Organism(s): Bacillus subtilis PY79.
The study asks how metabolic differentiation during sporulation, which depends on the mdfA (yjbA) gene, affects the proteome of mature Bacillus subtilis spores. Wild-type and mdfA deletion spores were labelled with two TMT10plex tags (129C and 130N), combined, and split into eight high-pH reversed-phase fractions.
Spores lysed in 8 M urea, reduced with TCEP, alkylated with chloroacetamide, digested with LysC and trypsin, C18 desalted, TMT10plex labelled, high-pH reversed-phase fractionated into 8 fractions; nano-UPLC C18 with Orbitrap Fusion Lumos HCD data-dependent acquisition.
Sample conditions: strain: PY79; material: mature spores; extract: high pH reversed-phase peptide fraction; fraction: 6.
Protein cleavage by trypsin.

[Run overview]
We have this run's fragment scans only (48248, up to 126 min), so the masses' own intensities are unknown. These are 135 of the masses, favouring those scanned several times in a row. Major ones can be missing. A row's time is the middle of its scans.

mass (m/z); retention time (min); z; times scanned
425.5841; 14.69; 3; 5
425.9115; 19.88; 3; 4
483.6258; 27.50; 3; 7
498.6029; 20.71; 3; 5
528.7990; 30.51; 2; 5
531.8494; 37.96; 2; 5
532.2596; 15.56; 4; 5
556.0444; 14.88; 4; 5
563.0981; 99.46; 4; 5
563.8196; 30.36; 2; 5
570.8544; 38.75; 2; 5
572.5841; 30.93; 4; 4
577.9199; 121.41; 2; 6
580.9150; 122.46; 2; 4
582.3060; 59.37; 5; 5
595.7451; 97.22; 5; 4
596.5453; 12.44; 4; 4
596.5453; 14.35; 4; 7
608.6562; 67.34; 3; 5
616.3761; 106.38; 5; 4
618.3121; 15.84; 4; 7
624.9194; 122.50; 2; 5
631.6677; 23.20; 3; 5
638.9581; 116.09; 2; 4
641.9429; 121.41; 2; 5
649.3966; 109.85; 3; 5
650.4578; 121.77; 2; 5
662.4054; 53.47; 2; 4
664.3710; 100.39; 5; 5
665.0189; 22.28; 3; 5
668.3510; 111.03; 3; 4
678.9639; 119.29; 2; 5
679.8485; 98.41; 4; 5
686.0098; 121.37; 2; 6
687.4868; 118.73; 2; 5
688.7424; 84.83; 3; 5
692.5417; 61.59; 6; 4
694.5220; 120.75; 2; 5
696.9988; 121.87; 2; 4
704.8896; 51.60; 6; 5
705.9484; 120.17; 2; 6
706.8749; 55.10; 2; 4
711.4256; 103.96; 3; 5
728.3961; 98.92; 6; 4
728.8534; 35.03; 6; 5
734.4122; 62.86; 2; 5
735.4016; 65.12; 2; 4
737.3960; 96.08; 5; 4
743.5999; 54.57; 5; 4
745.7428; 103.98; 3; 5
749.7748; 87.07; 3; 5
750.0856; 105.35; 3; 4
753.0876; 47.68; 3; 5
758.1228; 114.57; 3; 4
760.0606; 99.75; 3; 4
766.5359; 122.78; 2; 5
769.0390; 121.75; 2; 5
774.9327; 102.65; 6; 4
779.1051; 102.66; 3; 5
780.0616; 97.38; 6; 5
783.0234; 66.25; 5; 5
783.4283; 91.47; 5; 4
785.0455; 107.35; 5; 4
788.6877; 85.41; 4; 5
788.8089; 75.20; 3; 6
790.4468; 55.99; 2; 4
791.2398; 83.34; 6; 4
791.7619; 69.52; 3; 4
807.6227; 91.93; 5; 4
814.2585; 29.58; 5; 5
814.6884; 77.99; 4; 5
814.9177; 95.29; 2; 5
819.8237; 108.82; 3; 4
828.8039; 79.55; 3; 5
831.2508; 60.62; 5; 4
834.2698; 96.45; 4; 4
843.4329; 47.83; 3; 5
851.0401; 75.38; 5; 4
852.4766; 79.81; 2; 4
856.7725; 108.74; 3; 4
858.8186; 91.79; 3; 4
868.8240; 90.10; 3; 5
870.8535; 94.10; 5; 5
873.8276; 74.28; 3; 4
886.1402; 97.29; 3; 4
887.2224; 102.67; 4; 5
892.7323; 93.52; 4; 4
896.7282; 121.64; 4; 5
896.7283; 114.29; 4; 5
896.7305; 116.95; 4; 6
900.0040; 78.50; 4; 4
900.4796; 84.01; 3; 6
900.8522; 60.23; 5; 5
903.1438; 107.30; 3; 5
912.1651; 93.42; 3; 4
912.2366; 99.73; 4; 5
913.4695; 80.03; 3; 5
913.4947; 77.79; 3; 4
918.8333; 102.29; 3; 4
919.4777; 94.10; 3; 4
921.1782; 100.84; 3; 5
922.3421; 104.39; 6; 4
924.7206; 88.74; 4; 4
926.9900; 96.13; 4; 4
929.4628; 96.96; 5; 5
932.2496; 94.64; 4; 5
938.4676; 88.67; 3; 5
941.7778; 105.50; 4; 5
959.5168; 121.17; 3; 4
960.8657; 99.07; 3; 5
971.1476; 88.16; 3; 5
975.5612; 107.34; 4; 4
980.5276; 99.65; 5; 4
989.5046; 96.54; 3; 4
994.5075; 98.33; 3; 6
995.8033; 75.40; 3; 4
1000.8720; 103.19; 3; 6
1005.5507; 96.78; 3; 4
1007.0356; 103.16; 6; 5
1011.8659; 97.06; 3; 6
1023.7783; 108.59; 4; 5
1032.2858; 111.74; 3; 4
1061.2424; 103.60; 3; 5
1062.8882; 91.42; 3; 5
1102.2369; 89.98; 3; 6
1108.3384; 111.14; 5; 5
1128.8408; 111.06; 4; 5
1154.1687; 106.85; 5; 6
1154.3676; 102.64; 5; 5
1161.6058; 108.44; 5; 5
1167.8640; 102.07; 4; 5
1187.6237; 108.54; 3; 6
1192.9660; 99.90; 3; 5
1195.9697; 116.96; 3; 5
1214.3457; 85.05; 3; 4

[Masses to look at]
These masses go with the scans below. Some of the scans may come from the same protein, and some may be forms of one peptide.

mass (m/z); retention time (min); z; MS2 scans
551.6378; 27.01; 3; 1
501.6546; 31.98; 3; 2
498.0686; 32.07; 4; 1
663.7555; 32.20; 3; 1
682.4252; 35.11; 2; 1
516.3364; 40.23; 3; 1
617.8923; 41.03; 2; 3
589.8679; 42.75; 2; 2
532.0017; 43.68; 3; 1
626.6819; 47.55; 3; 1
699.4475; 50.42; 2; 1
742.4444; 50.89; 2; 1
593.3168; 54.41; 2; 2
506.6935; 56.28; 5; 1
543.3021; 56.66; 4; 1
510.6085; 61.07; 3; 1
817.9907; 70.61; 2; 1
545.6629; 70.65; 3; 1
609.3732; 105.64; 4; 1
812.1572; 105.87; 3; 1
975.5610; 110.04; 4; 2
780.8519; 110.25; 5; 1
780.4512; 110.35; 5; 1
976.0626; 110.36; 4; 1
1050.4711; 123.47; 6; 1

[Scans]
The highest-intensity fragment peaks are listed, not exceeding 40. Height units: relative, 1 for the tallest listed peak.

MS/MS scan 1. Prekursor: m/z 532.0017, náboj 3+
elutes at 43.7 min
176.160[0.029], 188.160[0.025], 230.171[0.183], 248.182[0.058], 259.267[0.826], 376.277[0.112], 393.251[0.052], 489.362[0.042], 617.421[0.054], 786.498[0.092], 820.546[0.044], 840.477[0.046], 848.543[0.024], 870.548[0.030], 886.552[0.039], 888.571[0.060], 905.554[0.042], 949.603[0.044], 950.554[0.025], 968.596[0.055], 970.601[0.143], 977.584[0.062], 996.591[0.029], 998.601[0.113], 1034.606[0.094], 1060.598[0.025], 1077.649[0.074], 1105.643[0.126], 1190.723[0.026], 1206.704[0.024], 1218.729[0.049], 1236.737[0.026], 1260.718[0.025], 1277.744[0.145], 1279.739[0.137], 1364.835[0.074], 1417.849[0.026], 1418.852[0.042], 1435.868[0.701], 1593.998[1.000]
Matches: {"(+229.16)-GK(+229.16)GFQ(+0.98)GAIK(+229.16)": "fairly confident"}
Peak assignments: 230.171 [cleaved tag]; 376.277 [y1]; 489.362 [y2]; 617.421 [y4]; 820.546 [a4]; 848.543 [b4]; 950.554 [y7]; 977.584 [b5]; 1034.606 [b6]; 1077.649 [a7]; 1105.643 [b7]; 1218.729 [b8]; 1593.998 [precursor]

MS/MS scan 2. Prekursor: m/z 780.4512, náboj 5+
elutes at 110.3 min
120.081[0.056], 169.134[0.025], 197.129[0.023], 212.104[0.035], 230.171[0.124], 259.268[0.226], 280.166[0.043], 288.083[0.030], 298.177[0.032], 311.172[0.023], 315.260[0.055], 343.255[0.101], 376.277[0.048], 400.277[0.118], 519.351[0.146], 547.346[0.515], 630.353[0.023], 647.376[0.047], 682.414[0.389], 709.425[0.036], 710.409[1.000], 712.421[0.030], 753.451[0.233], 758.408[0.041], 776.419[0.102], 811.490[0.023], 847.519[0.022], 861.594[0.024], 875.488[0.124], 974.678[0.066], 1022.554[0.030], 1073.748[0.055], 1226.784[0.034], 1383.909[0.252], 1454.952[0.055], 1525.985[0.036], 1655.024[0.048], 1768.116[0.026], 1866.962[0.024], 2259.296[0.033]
Matches: {"(+229.16)-IGM(+15.99)TQVFAENGDLIPVTVIEAAPNVVLQK(+229.16)K(+229.16)": "fairly confident"}
Peak assignments: 120.081 [imm. F]; 230.171 [cleaved tag]; 280.166 [PVT-H2O internal]; 298.177 [PVT internal]; 311.172 [PNV internal]; 315.260 [a1]; 343.255 [b1]; 376.277 [y1]; 400.277 [b2]; 630.353 [b4-H2O]; 712.421 [b5-CH4SO]; 758.408 [b5-H2O]; 776.419 [b5]; 811.490 [b6-CH4SO]; 861.594 [y3]; 875.488 [b6]; 974.678 [y4]; 1022.554 [b7]; 1073.748 [y5]; 1383.909 [y8]; 1454.952 [y9]; 1525.985 [y10]; 1655.024 [y11]; 1768.116 [y12]

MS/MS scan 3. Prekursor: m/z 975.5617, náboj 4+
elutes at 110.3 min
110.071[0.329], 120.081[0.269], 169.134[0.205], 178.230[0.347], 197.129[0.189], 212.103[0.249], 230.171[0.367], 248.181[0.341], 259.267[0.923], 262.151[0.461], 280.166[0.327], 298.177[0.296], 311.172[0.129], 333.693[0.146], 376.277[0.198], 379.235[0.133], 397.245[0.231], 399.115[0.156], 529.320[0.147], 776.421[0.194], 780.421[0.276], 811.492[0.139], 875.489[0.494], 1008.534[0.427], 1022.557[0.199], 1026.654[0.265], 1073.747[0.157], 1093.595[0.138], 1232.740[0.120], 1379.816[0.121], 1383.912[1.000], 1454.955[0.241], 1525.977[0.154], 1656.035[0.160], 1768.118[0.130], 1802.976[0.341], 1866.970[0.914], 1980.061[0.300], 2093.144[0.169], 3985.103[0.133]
Compared with scan 2, the neutral mass is about 1.00 Da heavier. Recurring here: that scan's b6, b7, y1, y5, y8, y9, y10 and y12.
Matches: {"(+229.16)-IGM(+15.99)TQVFAEN(+0.98)GDLIPVTVIEAAPNVVLQK(+229.16)K(+229.16)": "leaning", "(+229.16)-IGM(+15.99)TQVFAENGDLIPVTVIEAAPNVVLQK(+229.16)K(+229.16) via the M+1 peak": "doubtful"}
Deamidation and a 13C precursor both add about 1 Da.
Peak assignments, assuming the first: 120.081 [imm. F]; 230.171 [cleaved tag]; 280.166 [PVT-H2O internal]; 298.177 [PVT internal]; 311.172 [PNV internal]; 376.277 [y1]; 397.245 [PVTV internal]; 776.421 [b5]; 811.492 [b6-CH4SO]; 875.489 [b6]; 1022.557 [b7]; 1073.747 [y5]; 1093.595 [b8]; 1383.912 [y8]; 1454.955 [y9]; 1525.977 [y10]; 1768.118 [y12]

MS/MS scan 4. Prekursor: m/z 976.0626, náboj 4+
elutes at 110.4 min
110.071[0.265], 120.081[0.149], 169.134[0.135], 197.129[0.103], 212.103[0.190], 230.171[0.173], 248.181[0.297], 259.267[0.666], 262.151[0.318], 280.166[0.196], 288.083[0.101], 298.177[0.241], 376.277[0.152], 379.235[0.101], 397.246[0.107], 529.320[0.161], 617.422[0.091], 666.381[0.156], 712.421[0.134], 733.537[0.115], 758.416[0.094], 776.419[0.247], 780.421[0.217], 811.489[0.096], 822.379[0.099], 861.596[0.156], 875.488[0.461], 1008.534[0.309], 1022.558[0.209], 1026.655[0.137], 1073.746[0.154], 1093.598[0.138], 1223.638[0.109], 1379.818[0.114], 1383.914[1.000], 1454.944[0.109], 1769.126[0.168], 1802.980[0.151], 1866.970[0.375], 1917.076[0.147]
Matches: {"(+229.16)-IGM(+15.99)TQVFAEN(+0.98)GDLIPVTVIEAAPNVVLQK(+229.16)K(+229.16) via the M+2 peak": "leaning", "(+229.16)-IGM(+15.99)TQVFAENGDLIPVTVIEAAPNVVLQK(+229.16)K(+229.16) via the M+3 peak": "doubtful"}
Deamidation and a 13C precursor both add about 1 Da.
Peak assignments, assuming the first: 120.081 [imm. F]; 230.171 [cleaved tag]; 280.166 [PVT-H2O internal]; 288.083 [N(+0.98)GD internal]; 298.177 [PVT internal]; 376.277 [y1]; 397.246 [PVTV internal]; 712.421 [b5-CH4SO]; 733.537 [y2]; 758.416 [b5-H2O]; 776.419 [b5]; 811.489 [b6-CH4SO]; 861.596 [y3]; 875.488 [b6]; 1022.558 [b7]; 1073.746 [y5]; 1093.598 [b8]; 1383.914 [y8]; 1454.944 [y9]

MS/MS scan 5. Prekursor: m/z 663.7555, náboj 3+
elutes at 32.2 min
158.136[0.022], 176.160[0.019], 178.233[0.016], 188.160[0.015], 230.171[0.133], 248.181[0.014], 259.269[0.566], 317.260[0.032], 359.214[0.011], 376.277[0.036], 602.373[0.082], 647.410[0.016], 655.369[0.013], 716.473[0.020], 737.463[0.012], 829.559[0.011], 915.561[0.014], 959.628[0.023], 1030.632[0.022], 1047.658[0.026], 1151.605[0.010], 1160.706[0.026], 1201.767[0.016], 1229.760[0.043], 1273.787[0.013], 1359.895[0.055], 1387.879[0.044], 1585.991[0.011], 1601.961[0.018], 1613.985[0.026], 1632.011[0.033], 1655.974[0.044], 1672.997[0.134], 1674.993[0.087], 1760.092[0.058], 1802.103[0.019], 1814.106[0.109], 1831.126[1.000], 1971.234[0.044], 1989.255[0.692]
Matches: {"(+229.16)-EK(+229.16)LSNK(+229.16)PEK(+229.16)": "fairly confident"}
Peak assignments: 230.171 [cleaved tag]; 359.214 [b1]; 376.277 [y1]; 602.373 [y3]; 716.473 [b2]; 829.559 [b3]; 959.628 [y4]; 1030.632 [b5]; 1160.706 [y6]; 1273.787 [y7]; 1359.895 [a6]; 1387.879 [b6]; 1585.991 [a8]; 1613.985 [b8]; 1989.255 [precursor]

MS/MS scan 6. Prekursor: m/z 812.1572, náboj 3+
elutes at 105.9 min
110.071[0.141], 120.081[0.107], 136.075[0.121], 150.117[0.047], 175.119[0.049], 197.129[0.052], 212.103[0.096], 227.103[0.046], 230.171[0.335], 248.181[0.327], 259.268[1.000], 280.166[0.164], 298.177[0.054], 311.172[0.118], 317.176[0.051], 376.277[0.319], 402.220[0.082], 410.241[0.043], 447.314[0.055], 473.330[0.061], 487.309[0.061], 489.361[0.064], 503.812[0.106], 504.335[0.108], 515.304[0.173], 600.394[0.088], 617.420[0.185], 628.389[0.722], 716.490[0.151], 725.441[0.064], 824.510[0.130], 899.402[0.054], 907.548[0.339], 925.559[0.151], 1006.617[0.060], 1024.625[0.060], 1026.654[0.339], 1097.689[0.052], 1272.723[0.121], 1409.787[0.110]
Matches: {"(+229.16)-GDLIPVTVIEAAPNVVLQK(+229.16)": "confident"}
Peak assignments: 197.129 [PV internal]; 212.103 [PN internal]; 230.171 [cleaved tag]; 280.166 [PVT-H2O internal]; 298.177 [PVT internal]; 311.172 [PNV internal]; 376.277 [y1]; 402.220 [b2]; 410.241 [PNVV internal]; 487.309 [a3]; 504.335 [y2]; 515.304 [b3]; 600.394 [y3-NH3]; 617.420 [y3]; 628.389 [b4]; 716.490 [y4]; 725.441 [b5]; 824.510 [b6]; 907.548 [b7-H2O]; 925.559 [b7]; 1006.617 [b8-H2O]; 1024.625 [b8]; 1026.654 [y7]; 1097.689 [y8]

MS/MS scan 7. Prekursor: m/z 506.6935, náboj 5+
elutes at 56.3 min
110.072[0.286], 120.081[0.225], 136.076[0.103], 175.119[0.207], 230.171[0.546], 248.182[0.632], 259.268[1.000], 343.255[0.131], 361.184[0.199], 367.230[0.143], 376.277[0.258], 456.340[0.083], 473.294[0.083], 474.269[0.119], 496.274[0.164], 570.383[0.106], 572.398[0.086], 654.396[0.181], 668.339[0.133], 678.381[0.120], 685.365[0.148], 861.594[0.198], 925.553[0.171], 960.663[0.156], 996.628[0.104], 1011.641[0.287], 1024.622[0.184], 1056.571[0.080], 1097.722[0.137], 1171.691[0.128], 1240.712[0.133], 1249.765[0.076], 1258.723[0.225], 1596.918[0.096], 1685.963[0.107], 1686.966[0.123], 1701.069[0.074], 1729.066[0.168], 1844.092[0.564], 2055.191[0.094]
Matches: {"(+229.16)-LLNFSHDM(+15.99)INHVQK(+229.16)K(+229.16) via the M+2 peak": "tentative", "(+229.16)-LLNFSHDM(+15.99)IN(+0.98)HVQK(+229.16)K(+229.16) via the M+1 peak": "tentative"}
Deamidation and a 13C precursor both add about 1 Da.
Peak assignments, assuming the first: 110.072 [imm. H]; 120.081 [imm. F]; 230.171 [cleaved tag]; 343.255 [b1]; 376.277 [y1]; 456.340 [b2]; 570.383 [b3]; 861.594 [y3]; 960.663 [y4]; 1056.571 [b7]; 1097.722 [y5]

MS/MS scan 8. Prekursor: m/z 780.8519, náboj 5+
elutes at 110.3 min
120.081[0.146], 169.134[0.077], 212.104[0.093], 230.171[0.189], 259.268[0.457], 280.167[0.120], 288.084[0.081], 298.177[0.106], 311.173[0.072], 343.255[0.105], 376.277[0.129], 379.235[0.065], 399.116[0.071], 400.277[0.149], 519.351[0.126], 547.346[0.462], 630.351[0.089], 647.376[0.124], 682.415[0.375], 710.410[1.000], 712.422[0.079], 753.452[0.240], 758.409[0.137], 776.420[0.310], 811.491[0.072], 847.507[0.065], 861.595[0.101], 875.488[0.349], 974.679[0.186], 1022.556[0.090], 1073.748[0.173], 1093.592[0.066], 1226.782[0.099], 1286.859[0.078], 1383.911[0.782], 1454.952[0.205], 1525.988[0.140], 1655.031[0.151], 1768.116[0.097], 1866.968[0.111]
Matches: {"(+229.16)-IGM(+15.99)TQVFAEN(+0.98)GDLIPVTVIEAAPNVVLQK(+229.16)K(+229.16) via the M+1 peak": "tentative", "(+229.16)-IGM(+15.99)TQVFAENGDLIPVTVIEAAPNVVLQK(+229.16)K(+229.16) via the M+2 peak": "doubtful"}
Deamidation and a 13C precursor both add about 1 Da.
Peak assignments, assuming the first: 120.081 [imm. F]; 212.104 [PN internal]; 230.171 [cleaved tag]; 280.167 [PVT-H2O internal]; 288.084 [N(+0.98)GD internal]; 298.177 [PVT internal]; 311.173 [PNV internal]; 343.255 [b1]; 376.277 [y1]; 400.277 [b2]; 630.351 [b4-H2O]; 712.422 [b5-CH4SO]; 758.409 [b5-H2O]; 776.420 [b5]; 811.491 [b6-CH4SO]; 861.595 [y3]; 875.488 [b6]; 974.679 [y4]; 1022.556 [b7]; 1073.748 [y5]; 1093.592 [b8]; 1286.859 [y7]; 1383.911 [y8]; 1454.952 [y9]; 1525.988 [y10]; 1655.031 [y11]; 1768.116 [y12]

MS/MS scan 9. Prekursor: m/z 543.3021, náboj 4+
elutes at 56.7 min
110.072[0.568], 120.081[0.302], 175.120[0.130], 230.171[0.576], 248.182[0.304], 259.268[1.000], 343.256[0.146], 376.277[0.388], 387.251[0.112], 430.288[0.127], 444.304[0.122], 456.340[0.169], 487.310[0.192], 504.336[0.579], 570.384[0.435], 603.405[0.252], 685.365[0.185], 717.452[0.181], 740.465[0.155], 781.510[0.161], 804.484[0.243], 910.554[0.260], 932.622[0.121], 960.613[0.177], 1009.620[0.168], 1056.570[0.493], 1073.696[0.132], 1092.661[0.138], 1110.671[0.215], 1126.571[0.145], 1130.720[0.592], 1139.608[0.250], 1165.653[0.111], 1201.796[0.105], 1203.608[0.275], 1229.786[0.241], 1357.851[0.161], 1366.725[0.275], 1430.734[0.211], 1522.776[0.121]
Matches: {"(+229.16)-LLNFSHDM(+15.99)INHVQK(+229.16)": "confident"}
Peak assignments: 110.072 [imm. H]; 120.081 [imm. F]; 230.171 [cleaved tag]; 343.256 [b1]; 376.277 [y1]; 456.340 [b2]; 487.310 [y2-NH3]; 504.336 [y2]; 570.384 [b3]; 603.405 [y3]; 717.452 [b4]; 740.465 [y4]; 804.484 [b5]; 1056.570 [b7]; 1139.608 [b8-CH4SO]; 1165.653 [y8-CH4SO]; 1203.608 [b8]; 1366.725 [y9]; 1430.734 [b10]

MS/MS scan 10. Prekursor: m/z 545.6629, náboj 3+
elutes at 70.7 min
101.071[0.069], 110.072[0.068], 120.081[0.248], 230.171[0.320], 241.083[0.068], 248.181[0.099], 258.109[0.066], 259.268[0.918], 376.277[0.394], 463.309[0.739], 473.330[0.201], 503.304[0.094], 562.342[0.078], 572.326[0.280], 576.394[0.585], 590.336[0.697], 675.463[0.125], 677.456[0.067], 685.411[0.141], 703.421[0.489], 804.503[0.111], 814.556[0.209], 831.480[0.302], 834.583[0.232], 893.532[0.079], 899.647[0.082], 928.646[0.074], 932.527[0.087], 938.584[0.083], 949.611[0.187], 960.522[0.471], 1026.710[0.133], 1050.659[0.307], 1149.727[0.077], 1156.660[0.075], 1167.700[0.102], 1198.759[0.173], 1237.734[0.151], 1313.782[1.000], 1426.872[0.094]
Matches: {"(+229.16)-VSSSLQEVLSK(+229.16)": "confident"}
Peak assignments: 101.071 [imm. Q]; 230.171 [cleaved tag]; 258.109 [QE internal]; 376.277 [y1]; 463.309 [y2]; 503.304 [b3]; 562.342 [a4]; 572.326 [b4-H2O]; 576.394 [y3]; 590.336 [b4]; 675.463 [y4]; 685.411 [b5-H2O]; 703.421 [b5]; 804.503 [y5]; 831.480 [b6]; 932.527 [a7]; 960.522 [b7]

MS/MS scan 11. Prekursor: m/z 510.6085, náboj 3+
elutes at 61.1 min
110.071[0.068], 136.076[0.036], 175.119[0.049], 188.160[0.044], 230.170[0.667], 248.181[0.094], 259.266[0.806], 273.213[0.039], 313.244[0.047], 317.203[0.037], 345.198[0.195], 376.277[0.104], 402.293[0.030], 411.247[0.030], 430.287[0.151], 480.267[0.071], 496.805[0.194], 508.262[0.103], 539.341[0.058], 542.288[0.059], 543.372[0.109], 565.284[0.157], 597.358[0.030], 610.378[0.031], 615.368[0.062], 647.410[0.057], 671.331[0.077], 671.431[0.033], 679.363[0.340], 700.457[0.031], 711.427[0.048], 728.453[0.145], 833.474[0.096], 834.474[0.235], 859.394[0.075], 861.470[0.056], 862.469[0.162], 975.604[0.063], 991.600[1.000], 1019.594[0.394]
Matches: {"(+229.16)-SLLQGMEMVHR": "fairly confident"}
Peak assignments: 110.071 [imm. H]; 175.119 [y1]; 230.170 [cleaved tag]; 317.203 [b1]; 402.293 [a2]; 411.247 [y3]; 430.287 [b2]; 542.288 [y4]; 543.372 [b3]; 671.331 [y5]; 671.431 [b4]; 700.457 [a5]; 711.427 [b5-NH3]; 728.453 [b5]; 859.394 [y7]

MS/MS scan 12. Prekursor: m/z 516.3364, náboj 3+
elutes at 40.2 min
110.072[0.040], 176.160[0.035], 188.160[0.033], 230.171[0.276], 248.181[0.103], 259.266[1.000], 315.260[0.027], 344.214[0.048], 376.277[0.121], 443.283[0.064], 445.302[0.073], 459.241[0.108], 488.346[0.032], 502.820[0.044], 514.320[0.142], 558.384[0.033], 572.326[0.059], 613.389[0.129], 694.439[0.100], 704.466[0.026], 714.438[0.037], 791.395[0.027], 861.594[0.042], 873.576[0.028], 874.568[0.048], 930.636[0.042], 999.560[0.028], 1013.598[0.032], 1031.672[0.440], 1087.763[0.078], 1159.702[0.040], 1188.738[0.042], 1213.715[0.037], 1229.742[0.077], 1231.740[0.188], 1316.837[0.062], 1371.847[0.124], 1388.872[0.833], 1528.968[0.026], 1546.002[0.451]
Matches: {"(+229.16)-NDLIQK(+229.16)K(+229.16) via the M+1 peak": "leaning"}
Peak assignments: 230.171 [cleaved tag]; 344.214 [b1]; 376.277 [y1]; 459.241 [b2]; 572.326 [b3]; 861.594 [y3]; 1087.763 [y5]; 1546.002 [precursor]

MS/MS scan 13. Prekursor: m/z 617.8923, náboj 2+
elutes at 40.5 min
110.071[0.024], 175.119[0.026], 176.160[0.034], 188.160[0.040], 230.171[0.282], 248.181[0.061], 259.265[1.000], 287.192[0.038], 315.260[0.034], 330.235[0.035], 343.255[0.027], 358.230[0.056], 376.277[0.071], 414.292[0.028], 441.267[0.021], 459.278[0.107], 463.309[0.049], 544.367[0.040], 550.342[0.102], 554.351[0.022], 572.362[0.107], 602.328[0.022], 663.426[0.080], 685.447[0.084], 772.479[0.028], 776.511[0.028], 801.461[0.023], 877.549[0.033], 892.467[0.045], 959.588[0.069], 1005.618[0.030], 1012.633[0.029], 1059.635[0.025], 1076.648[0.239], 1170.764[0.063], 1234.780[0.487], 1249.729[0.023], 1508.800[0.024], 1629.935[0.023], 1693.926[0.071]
Matches: {"(+229.16)-GATIISSK(+229.16)": "confident"}
Peak assignments: 230.171 [cleaved tag]; 287.192 [b1]; 330.235 [a2]; 358.230 [b2]; 376.277 [y1]; 441.267 [b3-H2O]; 459.278 [b3]; 463.309 [y2]; 544.367 [a4]; 550.342 [y3]; 554.351 [b4-H2O]; 572.362 [b4]; 663.426 [y4]; 685.447 [b5]; 772.479 [b6]; 776.511 [y5]; 1234.780 [precursor]

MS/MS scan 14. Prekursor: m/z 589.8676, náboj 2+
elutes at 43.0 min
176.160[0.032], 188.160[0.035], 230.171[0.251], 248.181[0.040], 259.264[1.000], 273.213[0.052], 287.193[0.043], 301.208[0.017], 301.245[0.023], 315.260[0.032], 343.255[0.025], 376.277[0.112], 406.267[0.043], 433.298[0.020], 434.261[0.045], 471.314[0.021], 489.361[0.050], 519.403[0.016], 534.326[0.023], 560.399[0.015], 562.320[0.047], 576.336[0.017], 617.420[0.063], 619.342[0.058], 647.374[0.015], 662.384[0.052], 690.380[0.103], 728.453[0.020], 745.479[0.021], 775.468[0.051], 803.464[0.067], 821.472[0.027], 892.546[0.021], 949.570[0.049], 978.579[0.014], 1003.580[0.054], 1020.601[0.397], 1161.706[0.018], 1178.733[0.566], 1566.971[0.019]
Compared with scan 1, the neutral mass is about 415.26 Da lighter. The peaks in common include that scan's y1, y2 and y4. Shifted by that mass: scan 1's b5 to 562.320 (b3 here), b6 to 619.342 (b4 here), b7 to 690.380 (b5 here), b8 to 803.464 (b6 here).
Matches: {"(+229.16)-GFQGAIK(+229.16)": "confident"}
Peak assignments: 230.171 [cleaved tag]; 287.193 [b1]; 376.277 [y1]; 406.267 [a2]; 434.261 [b2]; 489.361 [y2]; 534.326 [a3]; 560.399 [y3]; 562.320 [b3]; 617.420 [y4]; 619.342 [b4]; 662.384 [a5]; 690.380 [b5]; 728.453 [y5-NH3]; 745.479 [y5]; 775.468 [a6]; 803.464 [b6]; 892.546 [y6]; 1178.733 [precursor]

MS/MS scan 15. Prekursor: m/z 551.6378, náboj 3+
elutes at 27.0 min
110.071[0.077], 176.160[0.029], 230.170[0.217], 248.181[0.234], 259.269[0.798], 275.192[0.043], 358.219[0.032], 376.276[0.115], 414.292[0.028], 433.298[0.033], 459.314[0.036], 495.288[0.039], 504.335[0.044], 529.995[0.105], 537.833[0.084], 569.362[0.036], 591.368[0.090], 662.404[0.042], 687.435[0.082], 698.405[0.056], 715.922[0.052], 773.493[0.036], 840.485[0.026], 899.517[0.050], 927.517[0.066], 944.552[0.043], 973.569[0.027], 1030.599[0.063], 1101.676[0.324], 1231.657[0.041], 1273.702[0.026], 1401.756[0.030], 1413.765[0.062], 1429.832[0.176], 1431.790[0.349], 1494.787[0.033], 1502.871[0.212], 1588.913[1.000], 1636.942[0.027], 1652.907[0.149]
Matches: {"(+229.16)-SRLEM(+15.99)EASQK(+229.16)": "fairly confident"}
Peak assignments: 230.170 [cleaved tag]; 358.219 [b4++]; 376.276 [y1]; 504.335 [y2]; 569.362 [b3-NH3]; 591.368 [y3]; 662.404 [y4]; 698.405 [b4-NH3]; 927.517 [b6-CH4SO]; 1652.907 [precursor]

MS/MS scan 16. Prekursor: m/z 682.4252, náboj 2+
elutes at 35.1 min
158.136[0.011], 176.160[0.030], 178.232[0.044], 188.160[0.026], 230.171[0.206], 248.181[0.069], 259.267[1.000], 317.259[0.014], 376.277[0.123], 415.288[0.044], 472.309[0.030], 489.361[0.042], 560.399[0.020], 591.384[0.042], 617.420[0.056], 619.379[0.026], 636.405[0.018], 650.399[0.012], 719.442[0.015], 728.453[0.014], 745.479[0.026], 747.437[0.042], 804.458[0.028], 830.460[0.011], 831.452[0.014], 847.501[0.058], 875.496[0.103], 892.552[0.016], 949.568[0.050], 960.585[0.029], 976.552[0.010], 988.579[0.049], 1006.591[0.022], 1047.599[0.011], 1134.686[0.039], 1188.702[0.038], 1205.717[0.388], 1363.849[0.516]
Relative to scan 14, this peptide measures about 185.12 Da heavier. Recurring here: scan 14's y1, y2, y3, y4, y5 and y6. Shifted by that mass: scan 14's b1 to 472.309 (b3 here), b2 to 619.379 (b4 here), b3 to 747.437 (b5 here), b4 to 804.458 (b6 here), b5 to 875.496 (b7 here).
Matches: {"GK(+229.16)GFQGAIK(+229.16)": "confident"}
Peak assignments: 230.171 [cleaved tag]; 376.277 [y1]; 415.288 [b2]; 472.309 [b3]; 489.361 [y2]; 560.399 [y3]; 591.384 [a4]; 617.420 [y4]; 619.379 [b4]; 719.442 [a5]; 728.453 [y5-NH3]; 745.479 [y5]; 747.437 [b5]; 804.458 [b6]; 847.501 [a7]; 875.496 [b7]; 892.552 [y6]; 949.568 [y7]; 960.585 [a8]; 988.579 [b8]; 1363.849 [precursor]

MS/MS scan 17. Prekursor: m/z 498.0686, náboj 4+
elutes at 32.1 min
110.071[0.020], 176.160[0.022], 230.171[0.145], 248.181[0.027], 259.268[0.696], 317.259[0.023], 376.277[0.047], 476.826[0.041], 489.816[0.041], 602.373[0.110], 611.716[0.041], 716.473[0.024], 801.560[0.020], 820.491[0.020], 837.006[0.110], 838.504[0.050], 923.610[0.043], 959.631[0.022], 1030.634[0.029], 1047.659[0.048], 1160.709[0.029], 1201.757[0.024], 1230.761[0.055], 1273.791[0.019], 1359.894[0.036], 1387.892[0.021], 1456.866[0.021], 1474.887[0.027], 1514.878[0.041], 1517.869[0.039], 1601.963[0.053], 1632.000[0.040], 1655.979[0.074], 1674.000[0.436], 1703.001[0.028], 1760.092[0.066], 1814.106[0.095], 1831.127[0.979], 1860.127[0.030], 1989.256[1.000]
The same neutral mass as scan 5, at another charge and at about the same time. Shared peaks include scan 5's b2, b5, b6, y1, y3, y4, y6 and y7.
Matches: {"(+229.16)-EK(+229.16)LSNK(+229.16)PEK(+229.16)": "fairly confident"}
Peak assignments: 230.171 [cleaved tag]; 376.277 [y1]; 602.373 [y3]; 716.473 [b2]; 801.560 [a3]; 959.631 [y4]; 1030.634 [b5]; 1160.709 [y6]; 1273.791 [y7]; 1359.894 [a6]; 1387.892 [b6]; 1989.256 [precursor]

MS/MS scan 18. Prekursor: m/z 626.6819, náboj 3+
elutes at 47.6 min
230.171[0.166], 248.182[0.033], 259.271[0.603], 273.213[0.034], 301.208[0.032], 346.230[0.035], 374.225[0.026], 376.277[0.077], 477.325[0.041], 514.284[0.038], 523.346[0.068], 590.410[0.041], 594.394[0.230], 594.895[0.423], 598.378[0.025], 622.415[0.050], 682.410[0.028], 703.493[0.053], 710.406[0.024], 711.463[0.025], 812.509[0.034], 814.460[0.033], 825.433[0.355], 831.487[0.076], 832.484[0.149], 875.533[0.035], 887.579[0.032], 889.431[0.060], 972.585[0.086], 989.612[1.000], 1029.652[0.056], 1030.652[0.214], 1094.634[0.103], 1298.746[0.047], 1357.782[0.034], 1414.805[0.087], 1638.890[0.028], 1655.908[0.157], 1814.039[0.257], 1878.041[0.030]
Matches: {"(+229.16)-GSM(+15.99)GPVDPNRVFK(+229.16)": "confident"}
Peak assignments: 230.171 [cleaved tag]; 346.230 [a2]; 374.225 [b2]; 376.277 [y1]; 514.284 [b4-CH4SO]; 523.346 [y2]; 622.415 [y3]; 710.406 [b6-CH4SO]; 825.433 [b7-CH4SO]; 875.533 [y5-NH3]; 889.431 [b7]; 972.585 [y6-NH3]; 989.612 [y6]; 1357.782 [y10]; 1878.041 [precursor]

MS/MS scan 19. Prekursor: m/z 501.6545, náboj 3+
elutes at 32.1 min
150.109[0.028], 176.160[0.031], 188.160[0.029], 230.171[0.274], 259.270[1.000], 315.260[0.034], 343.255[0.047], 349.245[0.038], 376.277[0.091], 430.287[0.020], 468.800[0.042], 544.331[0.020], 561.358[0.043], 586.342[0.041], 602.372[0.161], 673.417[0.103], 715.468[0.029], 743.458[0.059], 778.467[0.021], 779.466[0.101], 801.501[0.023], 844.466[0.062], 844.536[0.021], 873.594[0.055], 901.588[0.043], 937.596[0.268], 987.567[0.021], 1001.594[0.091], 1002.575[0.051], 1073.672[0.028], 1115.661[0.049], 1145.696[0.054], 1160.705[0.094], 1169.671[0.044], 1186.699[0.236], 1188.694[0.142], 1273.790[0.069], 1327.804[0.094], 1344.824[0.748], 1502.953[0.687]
Against scan 5, this peptide measures about 486.30 Da lighter. Recurring here: scan 5's y1, y3 and y6. Shifted by that mass: that scan's b3 to 343.255 (b1 here), b5 to 544.331 (b3 here), b6 to 901.588 (b4 here).
Matches: {"(+229.16)-LSNK(+229.16)PEK(+229.16)": "fairly confident"}
Peak assignments: 230.171 [cleaved tag]; 315.260 [a1]; 343.255 [b1]; 376.277 [y1]; 430.287 [b2]; 544.331 [b3]; 602.372 [y3]; 873.594 [a4]; 901.588 [b4]; 1073.672 [y5]; 1160.705 [y6]; 1502.953 [precursor]

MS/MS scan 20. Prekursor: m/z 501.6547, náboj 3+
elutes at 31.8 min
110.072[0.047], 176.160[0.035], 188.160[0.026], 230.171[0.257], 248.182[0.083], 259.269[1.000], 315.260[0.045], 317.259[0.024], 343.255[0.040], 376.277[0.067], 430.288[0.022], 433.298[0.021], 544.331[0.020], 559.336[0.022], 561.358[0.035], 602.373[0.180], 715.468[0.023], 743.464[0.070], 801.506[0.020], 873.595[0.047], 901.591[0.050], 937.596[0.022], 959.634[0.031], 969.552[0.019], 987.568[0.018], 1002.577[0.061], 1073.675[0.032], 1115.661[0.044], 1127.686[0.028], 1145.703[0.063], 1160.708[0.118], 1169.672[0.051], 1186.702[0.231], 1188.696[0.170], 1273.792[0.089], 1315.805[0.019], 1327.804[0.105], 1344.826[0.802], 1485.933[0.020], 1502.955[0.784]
The same precursor as scan 19 and at about the same time. Shared peaks include that scan's b1, b2, b3, b4, y1, y3, y5 and y6.
Matches: {"(+229.16)-LSNK(+229.16)PEK(+229.16)": "fairly confident"}
Peak assignments: 230.171 [cleaved tag]; 315.260 [a1]; 343.255 [b1]; 376.277 [y1]; 430.288 [b2]; 544.331 [b3]; 602.373 [y3]; 873.595 [a4]; 901.591 [b4]; 959.634 [y4]; 1073.675 [y5]; 1127.686 [b6]; 1160.708 [y6]; 1502.955 [precursor]

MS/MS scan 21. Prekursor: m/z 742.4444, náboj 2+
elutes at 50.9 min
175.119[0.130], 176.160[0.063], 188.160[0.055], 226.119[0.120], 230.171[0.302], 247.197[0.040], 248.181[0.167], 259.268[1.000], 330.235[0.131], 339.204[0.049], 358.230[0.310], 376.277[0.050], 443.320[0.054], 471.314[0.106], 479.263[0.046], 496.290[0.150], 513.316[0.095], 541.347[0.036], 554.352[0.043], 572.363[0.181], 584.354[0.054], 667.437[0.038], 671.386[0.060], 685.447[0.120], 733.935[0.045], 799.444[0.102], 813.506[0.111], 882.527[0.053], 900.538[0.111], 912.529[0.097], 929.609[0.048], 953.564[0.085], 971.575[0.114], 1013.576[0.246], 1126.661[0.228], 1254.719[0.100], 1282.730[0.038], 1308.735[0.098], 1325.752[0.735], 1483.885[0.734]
Matches: {"(+229.16)-QITIQSAPQIR": "confident"}
Peak assignments: 175.119 [y1]; 226.119 [PQ internal]; 230.171 [cleaved tag]; 330.235 [a1]; 339.204 [PQI internal]; 358.230 [b1]; 443.320 [a2]; 471.314 [b2]; 496.290 [y4-NH3]; 513.316 [y4]; 554.352 [b3-H2O]; 572.363 [b3]; 584.354 [y5]; 667.437 [b4-H2O]; 671.386 [y6]; 685.447 [b4]; 733.935 [precursor-NH3++]; 799.444 [y7]; 813.506 [b5]; 882.527 [b6-H2O]; 900.538 [b6]; 912.529 [y8]; 953.564 [b7-H2O]; 971.575 [b7]; 1013.576 [y9]; 1126.661 [y10]; 1483.885 [precursor]

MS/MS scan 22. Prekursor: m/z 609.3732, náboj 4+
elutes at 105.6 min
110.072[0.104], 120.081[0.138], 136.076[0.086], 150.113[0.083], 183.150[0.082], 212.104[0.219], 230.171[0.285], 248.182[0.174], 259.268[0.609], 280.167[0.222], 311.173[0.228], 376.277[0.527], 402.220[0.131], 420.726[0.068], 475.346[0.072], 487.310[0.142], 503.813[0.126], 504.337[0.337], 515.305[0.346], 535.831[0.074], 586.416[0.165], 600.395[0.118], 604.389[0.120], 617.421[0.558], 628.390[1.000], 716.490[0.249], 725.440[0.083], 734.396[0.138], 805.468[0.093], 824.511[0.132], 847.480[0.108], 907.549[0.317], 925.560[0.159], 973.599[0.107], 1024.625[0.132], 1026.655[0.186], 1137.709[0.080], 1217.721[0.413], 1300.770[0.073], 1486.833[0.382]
Same neutral mass as scan 6, in a different charge state and at about the same time. Shared peaks include scan 6's b6, b7, b8, y1, y2, y3, y4 and y7.
Matches: {"(+229.16)-GDLIPVTVIEAAPNVVLQK(+229.16)": "confident"}
Peak assignments: 212.104 [PN internal]; 230.171 [cleaved tag]; 311.173 [PNV internal]; 376.277 [y1]; 402.220 [b2]; 487.310 [a3]; 504.337 [y2]; 515.305 [b3]; 600.395 [y3-NH3]; 617.421 [y3]; 628.390 [b4]; 716.490 [y4]; 725.440 [b5]; 824.511 [b6]; 907.549 [b7-H2O]; 925.560 [b7]; 1024.625 [b8]; 1026.655 [y7]; 1137.709 [b9]

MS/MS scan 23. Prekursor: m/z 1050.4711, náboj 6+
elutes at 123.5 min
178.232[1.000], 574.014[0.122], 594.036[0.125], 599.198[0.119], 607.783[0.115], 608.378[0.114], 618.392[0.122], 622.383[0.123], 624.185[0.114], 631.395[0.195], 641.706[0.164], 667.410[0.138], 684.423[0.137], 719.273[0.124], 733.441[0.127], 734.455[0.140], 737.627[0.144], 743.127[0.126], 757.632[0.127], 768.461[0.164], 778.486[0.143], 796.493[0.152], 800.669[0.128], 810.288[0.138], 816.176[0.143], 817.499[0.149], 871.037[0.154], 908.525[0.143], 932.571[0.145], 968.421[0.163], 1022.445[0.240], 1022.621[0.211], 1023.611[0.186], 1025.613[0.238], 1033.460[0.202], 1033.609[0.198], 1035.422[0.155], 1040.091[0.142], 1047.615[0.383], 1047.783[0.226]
Matches: not identified

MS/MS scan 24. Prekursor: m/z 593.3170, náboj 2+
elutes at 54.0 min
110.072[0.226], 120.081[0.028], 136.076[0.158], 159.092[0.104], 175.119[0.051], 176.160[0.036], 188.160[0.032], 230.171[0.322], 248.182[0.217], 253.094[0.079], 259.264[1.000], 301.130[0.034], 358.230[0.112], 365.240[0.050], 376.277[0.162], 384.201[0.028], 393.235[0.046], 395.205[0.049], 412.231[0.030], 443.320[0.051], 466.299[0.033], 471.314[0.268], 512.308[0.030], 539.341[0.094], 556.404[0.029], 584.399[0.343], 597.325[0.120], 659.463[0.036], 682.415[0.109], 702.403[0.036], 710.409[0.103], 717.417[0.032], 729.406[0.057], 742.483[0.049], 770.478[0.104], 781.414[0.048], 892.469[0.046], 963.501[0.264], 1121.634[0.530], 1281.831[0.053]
Matches: {"(+229.16)-YFGIPM(+15.99)GR": "fairly confident"}
Peak assignments: 120.081 [imm. F]; 136.076 [imm. Y]; 175.119 [y1]; 230.171 [cleaved tag]; 365.240 [a1]; 393.235 [b1]; 412.231 [y4-CH4SO]; 512.308 [a2]; 597.325 [b3]; 682.415 [a4]; 710.409 [b4]; 729.406 [y7-CH4SO]

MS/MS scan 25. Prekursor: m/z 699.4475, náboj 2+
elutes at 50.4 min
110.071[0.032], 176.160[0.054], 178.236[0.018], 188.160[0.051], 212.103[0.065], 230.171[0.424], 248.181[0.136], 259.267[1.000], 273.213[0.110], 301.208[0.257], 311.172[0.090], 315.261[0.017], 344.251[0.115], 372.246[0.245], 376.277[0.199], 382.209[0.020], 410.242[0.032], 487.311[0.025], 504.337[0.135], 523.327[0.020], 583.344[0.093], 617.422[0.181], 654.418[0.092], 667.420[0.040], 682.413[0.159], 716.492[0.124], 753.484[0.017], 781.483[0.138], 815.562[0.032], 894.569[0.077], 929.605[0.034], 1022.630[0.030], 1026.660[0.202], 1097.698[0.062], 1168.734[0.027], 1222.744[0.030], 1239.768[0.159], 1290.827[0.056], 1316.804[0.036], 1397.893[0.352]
Against scan 6, the neutral mass is about 1036.57 Da lighter. Recurring here: that scan's y1, y2, y3, y4, y7 and y8.
Matches: {"(+229.16)-AAPNVVLQK(+229.16)": "confident"}
Peak assignments: 212.103 [PN internal]; 230.171 [cleaved tag]; 273.213 [a1]; 301.208 [b1]; 311.172 [PNV internal]; 344.251 [a2]; 372.246 [b2]; 376.277 [y1]; 382.209 [APNV internal]; 410.242 [PNVV internal]; 487.311 [y2-NH3]; 504.337 [y2]; 523.327 [PNVVL internal]; 583.344 [b4]; 617.422 [y3]; 654.418 [a5]; 682.413 [b5]; 716.492 [y4]; 753.484 [a6]; 781.483 [b6]; 815.562 [y5]; 894.569 [b7]; 929.605 [y6]; 1022.630 [b8]; 1026.660 [y7]; 1097.698 [y8]; 1397.893 [precursor]

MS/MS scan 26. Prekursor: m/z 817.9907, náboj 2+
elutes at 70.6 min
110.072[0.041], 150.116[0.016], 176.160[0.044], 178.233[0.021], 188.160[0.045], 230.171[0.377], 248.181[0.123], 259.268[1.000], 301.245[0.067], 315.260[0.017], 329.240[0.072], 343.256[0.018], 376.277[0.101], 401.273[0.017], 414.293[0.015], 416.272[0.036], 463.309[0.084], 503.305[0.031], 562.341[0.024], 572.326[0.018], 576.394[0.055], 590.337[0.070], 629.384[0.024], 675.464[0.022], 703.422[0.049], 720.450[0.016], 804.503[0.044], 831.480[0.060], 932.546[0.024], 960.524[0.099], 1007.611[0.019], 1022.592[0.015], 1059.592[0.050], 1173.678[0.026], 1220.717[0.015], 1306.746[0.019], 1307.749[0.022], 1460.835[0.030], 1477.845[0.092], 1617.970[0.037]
The same neutral mass as scan 10, at another charge and at about the same time. The peaks in common include scan 10's b5, b6, b7, y1, y2, y3, y4 and y5.
Matches: {"(+229.16)-VSSSLQEVLSK(+229.16)": "confident"}
Peak assignments: 230.171 [cleaved tag]; 301.245 [a1]; 329.240 [b1]; 376.277 [y1]; 416.272 [b2]; 463.309 [y2]; 503.305 [b3]; 562.341 [a4]; 572.326 [b4-H2O]; 576.394 [y3]; 590.337 [b4]; 675.464 [y4]; 703.422 [b5]; 804.503 [y5]; 831.480 [b6]; 960.524 [b7]; 1059.592 [b8]; 1306.746 [y10]; 1307.749 [y10 isotope]

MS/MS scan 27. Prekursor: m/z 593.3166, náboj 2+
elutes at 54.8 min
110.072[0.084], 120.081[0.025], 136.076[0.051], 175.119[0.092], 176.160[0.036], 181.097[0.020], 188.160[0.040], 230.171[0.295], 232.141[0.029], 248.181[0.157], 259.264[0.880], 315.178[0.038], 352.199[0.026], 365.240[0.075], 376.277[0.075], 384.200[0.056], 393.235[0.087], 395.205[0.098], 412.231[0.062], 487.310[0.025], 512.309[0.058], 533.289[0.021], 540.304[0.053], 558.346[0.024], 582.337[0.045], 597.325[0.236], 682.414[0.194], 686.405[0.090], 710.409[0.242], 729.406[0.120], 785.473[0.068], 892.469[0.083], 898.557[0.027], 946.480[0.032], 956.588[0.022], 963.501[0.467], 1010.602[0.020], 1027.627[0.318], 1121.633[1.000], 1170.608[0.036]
The same precursor as scan 24. Shared peaks include scan 24's b1, b3, b4 and y1.
Matches: {"(+229.16)-YFGIPM(+15.99)GR": "confident"}
Peak assignments: 120.081 [imm. F]; 136.076 [imm. Y]; 175.119 [y1]; 230.171 [cleaved tag]; 232.141 [y2]; 315.178 [y3-CH4SO]; 365.240 [a1]; 393.235 [b1]; 412.231 [y4-CH4SO]; 512.309 [a2]; 540.304 [b2]; 582.337 [y6-CH4SO]; 597.325 [b3]; 682.414 [a4]; 710.409 [b4]; 729.406 [y7-CH4SO]

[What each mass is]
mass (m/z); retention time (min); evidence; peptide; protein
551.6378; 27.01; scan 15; (+229.16)-SRLEM(+15.99)EASQK(+229.16); grpE
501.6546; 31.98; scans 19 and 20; (+229.16)-LSNK(+229.16)PEK(+229.16); rplC
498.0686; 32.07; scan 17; (+229.16)-EK(+229.16)LSNK(+229.16)PEK(+229.16); rplC
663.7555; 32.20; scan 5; (+229.16)-EK(+229.16)LSNK(+229.16)PEK(+229.16); rplC
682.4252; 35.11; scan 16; GK(+229.16)GFQGAIK(+229.16); rplC
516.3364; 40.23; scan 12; (+229.16)-NDLIQK(+229.16)K(+229.16) via the M+1 peak (uncertain); ypjC, if the peptide is right
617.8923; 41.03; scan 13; (+229.16)-GATIISSK(+229.16); ypjC
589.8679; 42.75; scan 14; (+229.16)-GFQGAIK(+229.16); rplC
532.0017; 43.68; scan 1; (+229.16)-GK(+229.16)GFQ(+0.98)GAIK(+229.16); rplC
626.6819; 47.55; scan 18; (+229.16)-GSM(+15.99)GPVDPNRVFK(+229.16); rplC
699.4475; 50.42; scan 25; (+229.16)-AAPNVVLQK(+229.16); rplC
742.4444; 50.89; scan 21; (+229.16)-QITIQSAPQIR; yaaN
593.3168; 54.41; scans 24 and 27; (+229.16)-YFGIPM(+15.99)GR; ypjC
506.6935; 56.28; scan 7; (+229.16)-LLNFSHDM(+15.99)INHVQK(+229.16)K(+229.16) via the M+2 peak (uncertain); yaaN
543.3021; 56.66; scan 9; (+229.16)-LLNFSHDM(+15.99)INHVQK(+229.16); yaaN
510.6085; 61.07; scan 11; (+229.16)-SLLQGMEMVHR; grpE
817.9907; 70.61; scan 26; (+229.16)-VSSSLQEVLSK(+229.16); yaaN
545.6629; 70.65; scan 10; (+229.16)-VSSSLQEVLSK(+229.16); yaaN
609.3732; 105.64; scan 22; (+229.16)-GDLIPVTVIEAAPNVVLQK(+229.16); rplC
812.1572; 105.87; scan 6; (+229.16)-GDLIPVTVIEAAPNVVLQK(+229.16); rplC
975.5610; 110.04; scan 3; (+229.16)-IGM(+15.99)TQVFAEN(+0.98)GDLIPVTVIEAAPNVVLQK(+229.16)K(+229.16) (uncertain); rplC
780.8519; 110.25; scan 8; (+229.16)-IGM(+15.99)TQVFAEN(+0.98)GDLIPVTVIEAAPNVVLQK(+229.16)K(+229.16) via the M+1 peak (uncertain); rplC
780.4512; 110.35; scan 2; (+229.16)-IGM(+15.99)TQVFAENGDLIPVTVIEAAPNVVLQK(+229.16)K(+229.16); rplC
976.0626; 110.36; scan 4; (+229.16)-IGM(+15.99)TQVFAEN(+0.98)GDLIPVTVIEAAPNVVLQK(+229.16)K(+229.16) via the M+2 peak (uncertain); rplC
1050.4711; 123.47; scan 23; no label; -

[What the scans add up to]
- Scans 1, 2, 3, 4, 5, 6, 8, 14, 16, 17, 18, 19, 20, 22 and 25: 8 peptides of Large ribosomal subunit protein uL3 (rplC, P42920). These scans cover residues 10-39, 58-66, 116-124 and 144-156 of its 209 residues.
- Scans 7, 9, 10, 21 and 26: 4 peptides of Uncharacterized protein YaaN (yaaN, P37535). These scans cover residues 77-91, 130-140 and 244-254 of its 386 residues.
- Scans 11 and 15: 2 peptides of Protein GrpE (grpE, P15874). These scans cover residues 70-79 and 111-121 of its 187 residues.
- Scans 13, 24 and 27: 2 peptides of UPF0750 membrane protein YpjC (ypjC, P42978). These scans cover residues 145-152 and 201-208 of its 290 residues. Scan 12 may belong here too.